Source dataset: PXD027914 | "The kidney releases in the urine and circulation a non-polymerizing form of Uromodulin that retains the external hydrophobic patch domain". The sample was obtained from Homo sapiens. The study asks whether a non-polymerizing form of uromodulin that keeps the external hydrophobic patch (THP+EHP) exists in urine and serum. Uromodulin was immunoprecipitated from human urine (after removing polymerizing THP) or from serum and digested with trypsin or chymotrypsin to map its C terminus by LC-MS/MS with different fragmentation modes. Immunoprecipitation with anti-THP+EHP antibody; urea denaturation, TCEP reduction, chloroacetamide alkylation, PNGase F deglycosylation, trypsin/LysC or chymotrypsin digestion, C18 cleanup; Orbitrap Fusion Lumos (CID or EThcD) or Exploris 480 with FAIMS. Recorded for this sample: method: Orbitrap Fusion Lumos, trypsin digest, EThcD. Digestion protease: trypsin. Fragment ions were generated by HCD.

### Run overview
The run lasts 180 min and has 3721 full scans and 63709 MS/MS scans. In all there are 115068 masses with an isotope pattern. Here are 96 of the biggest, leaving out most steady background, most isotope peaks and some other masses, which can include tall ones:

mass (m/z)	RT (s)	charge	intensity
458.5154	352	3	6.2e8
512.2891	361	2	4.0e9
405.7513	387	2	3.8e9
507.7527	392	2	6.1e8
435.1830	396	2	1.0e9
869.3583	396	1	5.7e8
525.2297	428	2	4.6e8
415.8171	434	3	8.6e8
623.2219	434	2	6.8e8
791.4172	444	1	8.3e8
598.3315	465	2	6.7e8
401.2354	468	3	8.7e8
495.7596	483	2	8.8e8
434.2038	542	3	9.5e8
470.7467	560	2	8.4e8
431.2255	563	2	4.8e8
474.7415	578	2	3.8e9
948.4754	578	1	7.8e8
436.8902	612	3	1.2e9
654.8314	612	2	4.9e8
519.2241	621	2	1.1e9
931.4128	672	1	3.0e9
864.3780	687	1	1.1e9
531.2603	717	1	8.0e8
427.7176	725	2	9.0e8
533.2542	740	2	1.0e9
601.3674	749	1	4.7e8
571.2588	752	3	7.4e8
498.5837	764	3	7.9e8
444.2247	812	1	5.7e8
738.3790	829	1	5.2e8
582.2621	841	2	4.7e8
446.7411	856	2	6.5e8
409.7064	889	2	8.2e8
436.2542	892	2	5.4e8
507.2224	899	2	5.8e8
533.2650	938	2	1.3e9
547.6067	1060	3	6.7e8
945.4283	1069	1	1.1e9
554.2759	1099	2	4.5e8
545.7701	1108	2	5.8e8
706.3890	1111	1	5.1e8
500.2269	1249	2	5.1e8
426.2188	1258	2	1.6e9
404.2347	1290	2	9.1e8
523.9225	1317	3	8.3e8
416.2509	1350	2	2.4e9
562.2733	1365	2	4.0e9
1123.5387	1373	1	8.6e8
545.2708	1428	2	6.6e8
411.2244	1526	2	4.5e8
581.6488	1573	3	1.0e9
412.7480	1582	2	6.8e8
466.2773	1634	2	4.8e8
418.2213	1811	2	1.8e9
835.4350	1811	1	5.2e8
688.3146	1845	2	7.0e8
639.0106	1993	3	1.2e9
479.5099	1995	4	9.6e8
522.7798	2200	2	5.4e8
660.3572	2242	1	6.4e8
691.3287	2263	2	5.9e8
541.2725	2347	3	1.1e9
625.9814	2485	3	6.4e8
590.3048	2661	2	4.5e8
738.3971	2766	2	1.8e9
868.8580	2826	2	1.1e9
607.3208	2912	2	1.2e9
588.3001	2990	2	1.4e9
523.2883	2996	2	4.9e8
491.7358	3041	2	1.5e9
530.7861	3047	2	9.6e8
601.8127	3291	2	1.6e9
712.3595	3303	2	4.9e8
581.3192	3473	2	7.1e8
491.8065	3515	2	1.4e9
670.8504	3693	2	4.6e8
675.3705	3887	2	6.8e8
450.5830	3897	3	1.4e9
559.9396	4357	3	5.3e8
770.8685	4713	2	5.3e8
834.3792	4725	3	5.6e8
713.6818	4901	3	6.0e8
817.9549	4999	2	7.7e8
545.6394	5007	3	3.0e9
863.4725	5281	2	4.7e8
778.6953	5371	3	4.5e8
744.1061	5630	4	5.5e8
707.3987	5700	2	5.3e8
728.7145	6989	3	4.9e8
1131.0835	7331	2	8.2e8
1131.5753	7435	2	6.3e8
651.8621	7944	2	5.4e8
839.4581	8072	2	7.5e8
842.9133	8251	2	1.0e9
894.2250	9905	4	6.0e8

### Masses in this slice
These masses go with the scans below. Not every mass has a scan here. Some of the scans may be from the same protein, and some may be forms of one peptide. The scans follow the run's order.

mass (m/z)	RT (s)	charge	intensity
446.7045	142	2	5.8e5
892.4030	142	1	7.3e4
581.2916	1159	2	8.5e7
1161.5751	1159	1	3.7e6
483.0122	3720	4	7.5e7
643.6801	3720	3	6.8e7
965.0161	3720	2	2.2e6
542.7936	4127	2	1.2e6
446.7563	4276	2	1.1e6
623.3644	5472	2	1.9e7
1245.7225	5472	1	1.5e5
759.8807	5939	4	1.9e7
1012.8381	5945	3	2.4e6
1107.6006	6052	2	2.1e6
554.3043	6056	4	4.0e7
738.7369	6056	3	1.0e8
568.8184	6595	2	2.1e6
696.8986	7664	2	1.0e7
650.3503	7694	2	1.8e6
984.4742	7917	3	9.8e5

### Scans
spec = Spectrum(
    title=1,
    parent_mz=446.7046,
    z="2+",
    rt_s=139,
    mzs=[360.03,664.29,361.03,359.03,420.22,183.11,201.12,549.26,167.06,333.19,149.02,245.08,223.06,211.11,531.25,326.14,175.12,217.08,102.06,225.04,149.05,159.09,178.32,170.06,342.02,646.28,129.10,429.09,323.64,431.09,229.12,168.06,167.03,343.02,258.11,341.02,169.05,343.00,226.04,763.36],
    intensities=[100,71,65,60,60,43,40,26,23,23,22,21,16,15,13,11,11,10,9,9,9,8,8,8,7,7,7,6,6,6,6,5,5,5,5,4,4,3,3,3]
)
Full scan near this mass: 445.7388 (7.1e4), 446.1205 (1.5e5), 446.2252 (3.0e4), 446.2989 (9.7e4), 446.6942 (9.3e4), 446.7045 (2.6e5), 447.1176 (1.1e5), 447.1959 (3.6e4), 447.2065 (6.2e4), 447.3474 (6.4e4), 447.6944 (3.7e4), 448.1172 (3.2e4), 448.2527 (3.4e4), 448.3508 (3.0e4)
Best hit: EVDESGTR (confidence 99%)
Protein: Plasma serine protease inhibitor (SERPINA5, P05154)
Annotated peaks: 102.06 [a1+], 175.12 [y1+], 201.12 [a2+], 211.11 [b2-H2O+], 229.12 [b2+], 323.64 [y6-H2O++], 326.14 [b3-H2O+], 333.19 [y3+], 420.22 [y4+], 531.25 [y5-H2O+], 549.26 [y5+], 646.28 [y6-H2O+], 664.29 [y6+], 763.36 [y7+]

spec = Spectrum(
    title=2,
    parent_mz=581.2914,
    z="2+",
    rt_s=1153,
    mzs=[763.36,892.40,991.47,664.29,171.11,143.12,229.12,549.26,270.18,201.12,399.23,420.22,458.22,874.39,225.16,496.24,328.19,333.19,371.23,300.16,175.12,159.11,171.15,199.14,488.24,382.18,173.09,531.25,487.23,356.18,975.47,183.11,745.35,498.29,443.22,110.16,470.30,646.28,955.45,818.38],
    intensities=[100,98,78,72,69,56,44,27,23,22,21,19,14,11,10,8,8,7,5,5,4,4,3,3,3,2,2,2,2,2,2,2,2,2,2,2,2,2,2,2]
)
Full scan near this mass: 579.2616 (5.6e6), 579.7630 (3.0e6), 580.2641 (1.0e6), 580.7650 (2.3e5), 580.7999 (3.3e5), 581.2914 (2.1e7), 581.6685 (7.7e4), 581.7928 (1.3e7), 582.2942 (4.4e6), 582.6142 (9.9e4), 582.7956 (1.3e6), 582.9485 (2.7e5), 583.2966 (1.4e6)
Compared with scan 1, the neutral mass is about 269.17 Da heavier. Shared peaks include scan 1's y1+, y3+, y4+, y5+, y6+ and y7+. Moved by the same mass: scan 1's b2+ to 498.29 (b5+ here).
Best hit: AVVEVDESGTR (confidence 99%)
Protein: Plasma serine protease inhibitor (SERPINA5, P05154)
Annotated peaks: 143.12 [a2+], 171.11 [b2+], 171.15 [internal-VV-CO], 175.12 [y1+], 199.14 [internal-VV], 201.12 [internal-VE-CO], 229.12 [internal-VE], 270.18 [b3+], 328.19 [internal-VVE], 333.19 [y3+], 371.23 [a4+], 382.18 [y7++], 399.23 [b4+], 420.22 [y4+], 443.22 [internal-VEVD], 470.30 [a5+], 487.23 [y9-H2O++], 496.24 [y9++], 498.29 [b5+], 531.25 [y5-H2O+], 549.26 [y5+], 646.28 [y6-H2O+], 664.29 [y6+], 745.35 [y7-H2O+], 763.36 [y7+], 874.39 [y8-H2O+], 892.40 [y8+], 991.47 [y9+]

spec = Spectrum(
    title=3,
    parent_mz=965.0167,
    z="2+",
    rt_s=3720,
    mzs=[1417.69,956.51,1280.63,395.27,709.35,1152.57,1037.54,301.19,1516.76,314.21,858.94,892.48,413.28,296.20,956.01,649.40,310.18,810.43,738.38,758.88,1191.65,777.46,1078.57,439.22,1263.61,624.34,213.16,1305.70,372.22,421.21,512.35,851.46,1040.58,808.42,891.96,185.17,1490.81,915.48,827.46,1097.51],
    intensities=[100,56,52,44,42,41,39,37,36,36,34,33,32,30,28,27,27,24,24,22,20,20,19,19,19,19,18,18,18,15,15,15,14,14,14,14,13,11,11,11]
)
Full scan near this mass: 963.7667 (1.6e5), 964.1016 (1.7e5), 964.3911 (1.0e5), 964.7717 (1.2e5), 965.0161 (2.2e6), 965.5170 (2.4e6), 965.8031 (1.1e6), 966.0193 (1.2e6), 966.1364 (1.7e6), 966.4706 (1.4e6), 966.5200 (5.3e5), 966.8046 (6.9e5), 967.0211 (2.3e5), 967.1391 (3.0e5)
Best hit: VLTVVHQDWLNGKEYK (confidence 99%)
Protein: Immunoglobulin heavy constant gamma 2 (IGHG2, P01859)
Annotated peaks: 185.17 [a2+], 213.16 [b2+], 296.20 [b3-H2O+], 310.18 [y2+], 314.21 [b3+], 395.27 [b4-H2O+], 413.28 [b4+], 421.21 [y3-H2O+], 439.22 [y3+], 512.35 [b5+], 624.34 [y5+], 649.40 [b6+], 709.35 [y11++], 738.38 [y6+], 758.88 [y12++], 777.46 [b7+], 808.42 [y13++], 810.43 [b14++], 851.46 [y7+], 858.94 [y14++], 891.96 [b15++], 892.48 [b8+], 915.48 [y15++], 956.01 [precursor-H2O++], 956.51 [precursor-NH3++], 1037.54 [y8+], 1078.57 [b9+], 1152.57 [y9+], 1191.65 [b10+], 1263.61 [y10-NH3+], 1280.63 [y10+], 1305.70 [b11+], 1417.69 [y11+], 1490.81 [b13+], 1516.76 [y12+]

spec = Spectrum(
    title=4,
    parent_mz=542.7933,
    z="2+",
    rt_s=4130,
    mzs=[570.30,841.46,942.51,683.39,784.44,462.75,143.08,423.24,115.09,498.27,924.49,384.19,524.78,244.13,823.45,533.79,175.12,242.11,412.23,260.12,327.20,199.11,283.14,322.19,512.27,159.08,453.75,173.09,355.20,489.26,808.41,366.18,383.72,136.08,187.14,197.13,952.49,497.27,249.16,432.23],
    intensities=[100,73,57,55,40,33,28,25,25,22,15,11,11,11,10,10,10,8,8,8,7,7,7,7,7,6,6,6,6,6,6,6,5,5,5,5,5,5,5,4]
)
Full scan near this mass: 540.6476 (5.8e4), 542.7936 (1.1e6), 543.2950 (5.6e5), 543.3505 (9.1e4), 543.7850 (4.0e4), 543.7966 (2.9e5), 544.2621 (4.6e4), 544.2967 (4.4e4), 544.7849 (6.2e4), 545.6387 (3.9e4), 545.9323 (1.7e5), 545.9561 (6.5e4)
Best hit: AATGTIFTFR (confidence 99%)
Protein: Plasma serine protease inhibitor (SERPINA5, P05154)
Annotated peaks: 115.09 [a2+], 143.08 [b2+], 159.08 [internal-TG], 173.09 [internal-AT], 175.12 [y1+], 242.11 [internal-TGT-H2O], 244.13 [b3+], 260.12 [internal-TGT], 283.14 [b4-H2O+], 322.19 [y2+], 383.72 [y6-H2O++], 384.19 [b5-H2O+], 412.23 [y7-H2O++], 423.24 [y3+], 462.75 [y8-H2O++], 497.27 [b6-H2O+], 498.27 [y9-H2O++], 533.79 [precursor-H2O++], 570.30 [y4+], 683.39 [y5+], 784.44 [y6+], 823.45 [y7-H2O+], 841.46 [y7+], 924.49 [y8-H2O+], 942.51 [y8+]

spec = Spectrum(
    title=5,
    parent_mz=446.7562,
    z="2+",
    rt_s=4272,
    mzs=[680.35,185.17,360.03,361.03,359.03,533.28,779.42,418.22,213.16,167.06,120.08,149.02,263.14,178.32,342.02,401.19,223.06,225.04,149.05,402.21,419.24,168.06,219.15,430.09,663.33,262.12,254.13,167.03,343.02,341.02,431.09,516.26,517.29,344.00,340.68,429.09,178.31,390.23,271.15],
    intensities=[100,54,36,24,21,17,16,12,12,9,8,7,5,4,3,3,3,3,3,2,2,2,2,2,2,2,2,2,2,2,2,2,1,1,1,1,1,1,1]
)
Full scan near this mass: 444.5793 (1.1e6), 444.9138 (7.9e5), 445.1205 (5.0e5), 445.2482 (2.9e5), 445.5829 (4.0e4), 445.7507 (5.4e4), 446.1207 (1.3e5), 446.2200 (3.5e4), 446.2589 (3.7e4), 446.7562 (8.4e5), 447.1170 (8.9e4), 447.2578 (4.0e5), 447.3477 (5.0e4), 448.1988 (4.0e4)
Best hit: LVFNRPF (confidence 99%)
Protein: Plasma serine protease inhibitor (SERPINA5, P05154)
Annotated peaks: 120.08 [imm. F], 185.17 [a2+], 213.16 [b2+], 262.12 [internal-FN], 263.14 [y2+], 271.15 [internal-NR], 340.68 [y5++], 402.21 [y3-NH3+], 418.22 [internal-FNR], 419.24 [y3+], 516.26 [y4-NH3+], 517.29 [internal-VFNR], 533.28 [y4+], 663.33 [y5-NH3+], 680.35 [y5+], 779.42 [y6+]

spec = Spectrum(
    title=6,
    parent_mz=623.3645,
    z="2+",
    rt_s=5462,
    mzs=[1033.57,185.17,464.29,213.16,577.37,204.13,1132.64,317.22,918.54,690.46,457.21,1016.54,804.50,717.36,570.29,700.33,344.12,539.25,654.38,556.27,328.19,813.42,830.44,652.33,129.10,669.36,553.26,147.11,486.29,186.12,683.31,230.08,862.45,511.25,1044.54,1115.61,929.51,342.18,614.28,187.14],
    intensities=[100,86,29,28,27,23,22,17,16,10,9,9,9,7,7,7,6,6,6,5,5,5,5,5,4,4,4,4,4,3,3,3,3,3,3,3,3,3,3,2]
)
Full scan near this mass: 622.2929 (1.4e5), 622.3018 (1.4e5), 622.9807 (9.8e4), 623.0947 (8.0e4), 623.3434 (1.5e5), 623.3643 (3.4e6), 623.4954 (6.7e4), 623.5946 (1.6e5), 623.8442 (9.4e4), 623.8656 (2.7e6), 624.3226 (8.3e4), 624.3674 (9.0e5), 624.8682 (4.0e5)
Best hit: IVDNNILFLGK (confidence 99%)
Protein: Plasma serine protease inhibitor (SERPINA5, P05154)
Annotated peaks: 129.10 [y1-H2O+], 147.11 [y1+], 185.17 [a2+], 186.12 [y2-H2O+], 204.13 [y2+], 213.16 [b2+], 230.08 [internal-DN], 317.22 [y3+], 328.19 [b3+], 342.18 [internal-NNI], 344.12 [internal-DNN], 457.21 [internal-DNNI], 464.29 [y4+], 539.25 [b5-NH3+], 556.27 [b5+], 577.37 [y5+], 652.33 [b6-NH3+], 669.36 [b6+], 690.46 [y6+], 804.50 [y7+], 918.54 [y8+], 929.51 [b8+], 1016.54 [y9-NH3+], 1033.57 [y9+], 1115.61 [y10-NH3+], 1132.64 [y10+]

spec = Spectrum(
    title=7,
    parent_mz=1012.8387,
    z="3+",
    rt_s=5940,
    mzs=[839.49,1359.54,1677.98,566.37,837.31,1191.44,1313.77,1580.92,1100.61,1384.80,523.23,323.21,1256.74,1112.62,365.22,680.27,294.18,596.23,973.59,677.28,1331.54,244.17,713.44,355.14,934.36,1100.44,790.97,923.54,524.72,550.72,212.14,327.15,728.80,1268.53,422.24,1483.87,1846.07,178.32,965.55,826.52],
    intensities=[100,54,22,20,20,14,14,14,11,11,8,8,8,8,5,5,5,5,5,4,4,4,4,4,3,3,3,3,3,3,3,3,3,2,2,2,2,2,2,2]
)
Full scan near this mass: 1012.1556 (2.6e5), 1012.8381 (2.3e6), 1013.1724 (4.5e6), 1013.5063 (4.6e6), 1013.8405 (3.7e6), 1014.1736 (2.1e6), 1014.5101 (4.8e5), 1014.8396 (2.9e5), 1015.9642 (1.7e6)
Best hit: KC[+57.0215]C[+57.0215]VEC[+57.0215]PPC[+57.0215]PAPPVAGPSVFLFPPKPK (confidence 99%)
Protein: Immunoglobulin heavy constant gamma 2 (IGHG2, P01859)
Annotated peaks: 244.17 [y2+], 294.18 [internal-PPV], 323.21 [internal-PPK], 355.14 [internal-C[+57.0215]PP], 365.22 [internal-APPV], 422.24 [internal-PPVAG], 523.23 [internal-PPC[+57.0215]PA], 566.37 [y5+], 596.23 [b9++], 677.28 [b5+], 680.27 [b11++], 713.44 [y6+], 728.80 [b12++], 790.97 [y15++], 826.52 [y7+], 837.31 [b6+], 839.49 [y16++], 923.54 [y18++], 934.36 [b7+], 973.59 [y8+], 1100.61 [y21++], 1191.44 [b9+], 1256.74 [y11+], 1313.77 [y12+], 1331.54 [a11+], 1359.54 [b11+], 1384.80 [y13+], 1483.87 [y14+], 1580.92 [y15+], 1677.98 [y16+], 1846.07 [y18+]

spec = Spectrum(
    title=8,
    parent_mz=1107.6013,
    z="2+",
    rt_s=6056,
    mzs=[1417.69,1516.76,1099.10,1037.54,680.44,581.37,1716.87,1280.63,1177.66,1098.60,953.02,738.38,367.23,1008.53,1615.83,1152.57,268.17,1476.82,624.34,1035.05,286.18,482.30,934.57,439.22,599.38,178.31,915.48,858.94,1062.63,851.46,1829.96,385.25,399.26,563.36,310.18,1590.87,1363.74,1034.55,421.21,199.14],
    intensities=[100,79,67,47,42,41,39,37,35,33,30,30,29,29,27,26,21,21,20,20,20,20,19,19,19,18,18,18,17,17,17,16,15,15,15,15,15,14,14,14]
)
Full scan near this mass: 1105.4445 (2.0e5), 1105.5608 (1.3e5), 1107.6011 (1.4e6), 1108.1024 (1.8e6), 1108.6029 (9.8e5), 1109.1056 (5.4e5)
Compared with scan 3, this peptide measures about 285.17 Da heavier. The peaks in common include scan 3's y7+, y8+, y9+, y10+, y11+, y12+, y14++ and y15++. Shifted by that mass: scan 3's b3+ to 599.38 (b6+ here), b6+ to 934.57 (b9+ here), b7+ to 1062.63 (b10+ here), b8+ to 1177.66 (b11+ here), b9+ to 1363.74 (b12+ here).
Best hit: VVSVLTVVHQDWLNGKEYK (confidence 99%)
Protein: Immunoglobulin heavy constant gamma 2 (IGHG2, P01859)
Annotated peaks: 199.14 [b2+], 268.17 [b3-H2O+], 286.18 [b3+], 310.18 [y2+], 367.23 [b4-H2O+], 385.25 [b4+], 399.26 [internal-VSVL], 421.21 [y3-H2O+], 439.22 [y3+], 581.37 [b6-H2O+], 599.38 [b6+], 624.34 [y5+], 680.44 [b7-H2O+], 738.38 [y6+], 851.46 [y7+], 858.94 [y14++], 915.48 [y15++], 934.57 [b9+], 953.02 [b17++], 1008.53 [y17++], 1034.55 [b18++], 1035.05 [b18++ 13C], 1037.54 [y8+], 1062.63 [b10+], 1098.60 [precursor-H2O++], 1099.10 [precursor-NH3++], 1152.57 [y9+], 1177.66 [b11+], 1280.63 [y10+], 1363.74 [b12+], 1417.69 [y11+], 1476.82 [b13+], 1516.76 [y12+], 1590.87 [b14+], 1615.83 [y13+], 1716.87 [y14+], 1829.96 [y15+]

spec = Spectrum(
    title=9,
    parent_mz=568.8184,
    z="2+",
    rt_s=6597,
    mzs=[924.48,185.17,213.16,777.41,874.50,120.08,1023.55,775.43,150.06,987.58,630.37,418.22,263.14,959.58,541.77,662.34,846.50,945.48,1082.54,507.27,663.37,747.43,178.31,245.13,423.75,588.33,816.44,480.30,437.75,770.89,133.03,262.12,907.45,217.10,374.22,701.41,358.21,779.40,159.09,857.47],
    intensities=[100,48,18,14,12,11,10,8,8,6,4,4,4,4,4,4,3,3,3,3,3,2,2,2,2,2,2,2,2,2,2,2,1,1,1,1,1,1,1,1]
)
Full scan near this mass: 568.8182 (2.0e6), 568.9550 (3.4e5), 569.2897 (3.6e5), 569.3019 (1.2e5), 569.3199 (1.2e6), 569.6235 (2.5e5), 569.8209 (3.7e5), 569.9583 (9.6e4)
Against scan 5, this peptide measures about 244.12 Da heavier. Recurring here: that scan's b2+. Shifted by that mass: scan 5's y2+ to 507.27 (y4+ here), y3+ to 663.37 (y5+ here), y4+ to 777.41 (y6+ here), y5+ to 924.48 (y7+ here), y6+ to 1023.55 (y8+ here).
Best hit: LVFNRPFLM (confidence 99%)
Protein: Plasma serine protease inhibitor (SERPINA5, P05154)
Annotated peaks: 120.08 [imm. F], 150.06 [y1+], 185.17 [a2+], 213.16 [b2+], 245.13 [internal-PF], 262.12 [internal-FN], 263.14 [y2+], 358.21 [internal-PFL], 418.22 [internal-FNR], 437.75 [b7++], 507.27 [y4+], 630.37 [b5+], 663.37 [y5+], 777.41 [y6+], 846.50 [a7+], 857.47 [b7-NH3+], 874.50 [b7+], 907.45 [y7-NH3+], 924.48 [y7+], 959.58 [a8+], 987.58 [b8+], 1023.55 [y8+]

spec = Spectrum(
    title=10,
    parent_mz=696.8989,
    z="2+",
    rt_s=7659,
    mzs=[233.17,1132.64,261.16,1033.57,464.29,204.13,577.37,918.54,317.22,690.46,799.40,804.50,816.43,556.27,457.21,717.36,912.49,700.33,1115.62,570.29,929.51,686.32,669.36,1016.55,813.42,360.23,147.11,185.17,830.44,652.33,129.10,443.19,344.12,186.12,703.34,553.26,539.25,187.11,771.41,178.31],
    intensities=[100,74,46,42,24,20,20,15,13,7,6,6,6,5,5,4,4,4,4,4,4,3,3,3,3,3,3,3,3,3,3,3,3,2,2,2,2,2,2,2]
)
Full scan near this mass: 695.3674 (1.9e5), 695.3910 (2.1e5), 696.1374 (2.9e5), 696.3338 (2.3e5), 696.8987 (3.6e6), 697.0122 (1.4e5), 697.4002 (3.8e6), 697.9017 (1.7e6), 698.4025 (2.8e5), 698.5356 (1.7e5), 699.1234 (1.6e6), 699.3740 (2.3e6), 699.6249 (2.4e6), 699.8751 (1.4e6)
Against scan 6, this peptide measures about 147.07 Da heavier. Recurring here: scan 6's y3+, y4+, y5+, y6+, y7+, y8+, y9+ and y10+. Moved by the same mass: that scan's b2+ to 360.23 (b3+ here), b5+ to 703.34 (b6+ here), b6+ to 816.43 (b7+ here).
Best hit: FIVDNNILFLGK (confidence 99%)
Protein: Plasma serine protease inhibitor (SERPINA5, P05154)
Annotated peaks: 129.10 [y1-H2O+], 147.11 [y1+], 186.12 [y2-H2O+], 187.11 [y2-NH3+], 204.13 [y2+], 233.17 [a2+], 261.16 [b2+], 317.22 [y3+], 344.12 [internal-DNN], 360.23 [b3+], 443.19 [internal-VDNN], 457.21 [internal-DNNI], 464.29 [y4+], 577.37 [y5+], 686.32 [b6-NH3+], 690.46 [y6+], 703.34 [b6+], 799.40 [b7-NH3+], 804.50 [y7+], 816.43 [b7+], 912.49 [b8-NH3+], 918.54 [y8+], 929.51 [b8+], 1016.55 [y9-NH3+], 1033.57 [y9+], 1115.62 [y10-NH3+], 1132.64 [y10+]

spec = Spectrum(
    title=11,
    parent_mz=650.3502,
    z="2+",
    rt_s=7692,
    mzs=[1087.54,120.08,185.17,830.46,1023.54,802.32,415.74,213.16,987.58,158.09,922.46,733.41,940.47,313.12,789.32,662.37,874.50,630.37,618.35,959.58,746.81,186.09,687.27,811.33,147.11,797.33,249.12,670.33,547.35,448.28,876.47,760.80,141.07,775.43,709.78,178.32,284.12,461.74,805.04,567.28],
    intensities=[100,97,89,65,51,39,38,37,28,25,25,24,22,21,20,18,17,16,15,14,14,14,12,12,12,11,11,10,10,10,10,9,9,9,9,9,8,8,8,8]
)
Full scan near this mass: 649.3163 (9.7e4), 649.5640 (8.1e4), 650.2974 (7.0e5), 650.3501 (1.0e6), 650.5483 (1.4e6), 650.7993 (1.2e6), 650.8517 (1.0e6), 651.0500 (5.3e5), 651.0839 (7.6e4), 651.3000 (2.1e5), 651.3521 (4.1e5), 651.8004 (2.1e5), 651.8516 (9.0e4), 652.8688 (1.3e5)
Against scan 9, the neutral mass is about 163.06 Da heavier. The peaks in common include scan 9's b2+, b5+, b7+ and b8+. Shifted by that mass: that scan's y1+ to 313.12 (y2+ here), y4+ to 670.33 (y5+ here), y6+ to 940.47 (y7+ here), y7+ to 1087.54 (y8+ here).
Best hit: LVFNRPFLM[+15.9949]F (confidence 99%)
Protein: Plasma serine protease inhibitor (SERPINA5, P05154)
Annotated peaks: 120.08 [imm. F], 185.17 [a2+], 213.16 [b2+], 249.12 [y2-CH4SO+], 313.12 [y2+], 618.35 [precursor-CH4SO++], 630.37 [b5+], 670.33 [y5+], 874.50 [b7+], 876.47 [y7-CH4SO+], 940.47 [y7+], 959.58 [a8+], 987.58 [b8+], 1023.54 [y8-CH4SO+], 1087.54 [y8+]

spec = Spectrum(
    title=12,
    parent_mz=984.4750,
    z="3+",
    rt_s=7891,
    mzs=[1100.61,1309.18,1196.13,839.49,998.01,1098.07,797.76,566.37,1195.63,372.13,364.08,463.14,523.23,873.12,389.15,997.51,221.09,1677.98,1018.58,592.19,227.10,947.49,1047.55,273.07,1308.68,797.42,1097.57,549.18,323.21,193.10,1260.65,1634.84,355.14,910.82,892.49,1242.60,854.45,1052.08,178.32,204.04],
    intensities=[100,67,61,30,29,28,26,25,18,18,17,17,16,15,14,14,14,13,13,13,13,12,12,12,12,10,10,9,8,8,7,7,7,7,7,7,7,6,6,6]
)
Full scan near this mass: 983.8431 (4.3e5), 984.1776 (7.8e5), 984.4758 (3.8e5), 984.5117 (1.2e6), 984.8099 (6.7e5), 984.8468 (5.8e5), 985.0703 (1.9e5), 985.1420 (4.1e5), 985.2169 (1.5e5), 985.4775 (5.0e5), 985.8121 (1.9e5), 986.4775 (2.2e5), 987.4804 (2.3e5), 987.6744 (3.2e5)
Best hit: [+43.0058]-C[+57.0215]C[+57.0215]VEC[+57.0215]PPC[+57.0215]PAPPVAGPSVFLFPPKPK (confidence 40%); else other (confidence 60%)
Protein: Immunoglobulin heavy constant gamma 2 (IGHG2, P01859), if the peptide is right
Annotated peaks: 204.04 [b1+], 323.21 [internal-PPK], 355.14 [internal-C[+57.0215]PP], 364.08 [b2+], 389.15 [internal-C[+57.0215]VE], 463.14 [b3+], 523.23 [internal-PPC[+57.0215]PA], 549.18 [internal-C[+57.0215]VEC[+57.0215]], 566.37 [y5+], 592.19 [b4+], 839.49 [y16++], 1052.08 [y20++], 1100.61 [y21++], 1677.98 [y16+]

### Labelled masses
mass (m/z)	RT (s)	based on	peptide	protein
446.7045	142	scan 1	EVDESGTR	SERPINA5
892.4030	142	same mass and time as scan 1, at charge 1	EVDESGTR	SERPINA5
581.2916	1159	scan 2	AVVEVDESGTR	SERPINA5
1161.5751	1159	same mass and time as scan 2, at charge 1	AVVEVDESGTR	SERPINA5
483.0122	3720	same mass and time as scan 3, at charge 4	VLTVVHQDWLNGKEYK	IGHG2
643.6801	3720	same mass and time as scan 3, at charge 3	VLTVVHQDWLNGKEYK	IGHG2
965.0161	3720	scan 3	VLTVVHQDWLNGKEYK	IGHG2
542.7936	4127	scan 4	AATGTIFTFR	SERPINA5
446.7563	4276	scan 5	LVFNRPF	SERPINA5
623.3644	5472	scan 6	IVDNNILFLGK	SERPINA5
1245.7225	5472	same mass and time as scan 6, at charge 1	IVDNNILFLGK	SERPINA5
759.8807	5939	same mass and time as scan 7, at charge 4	KC[+57.0215]C[+57.0215]VEC[+57.0215]PPC[+57.0215]PAPPVAGPSVFLFPPKPK	IGHG2
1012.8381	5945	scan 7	KC[+57.0215]C[+57.0215]VEC[+57.0215]PPC[+57.0215]PAPPVAGPSVFLFPPKPK	IGHG2
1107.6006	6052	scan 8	VVSVLTVVHQDWLNGKEYK	IGHG2
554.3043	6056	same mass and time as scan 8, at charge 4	VVSVLTVVHQDWLNGKEYK	IGHG2
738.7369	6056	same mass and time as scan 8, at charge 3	VVSVLTVVHQDWLNGKEYK	IGHG2
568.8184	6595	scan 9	LVFNRPFLM	SERPINA5
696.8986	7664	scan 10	FIVDNNILFLGK	SERPINA5
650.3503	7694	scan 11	LVFNRPFLM[+15.9949]F	SERPINA5
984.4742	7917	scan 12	[+43.0058]-C[+57.0215]C[+57.0215]VEC[+57.0215]PPC[+57.0215]PAPPVAGPSVFLFPPKPK (only a guess)	IGHG2, if the peptide is right

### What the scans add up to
- Scans 1, 2, 4, 5, 6, 9, 10 and 11: 8 peptides of Plasma serine protease inhibitor (SERPINA5, P05154). These scans cover residues 351-361, 364-373 and 382-402 of its 406 residues.
- Scans 3, 7 and 8: 3 peptides of Immunoglobulin heavy constant gamma 2 (IGHG2, P01859). These scans cover residues 101-127 and 181-199 of its 395 residues. Scan 12 may belong here too.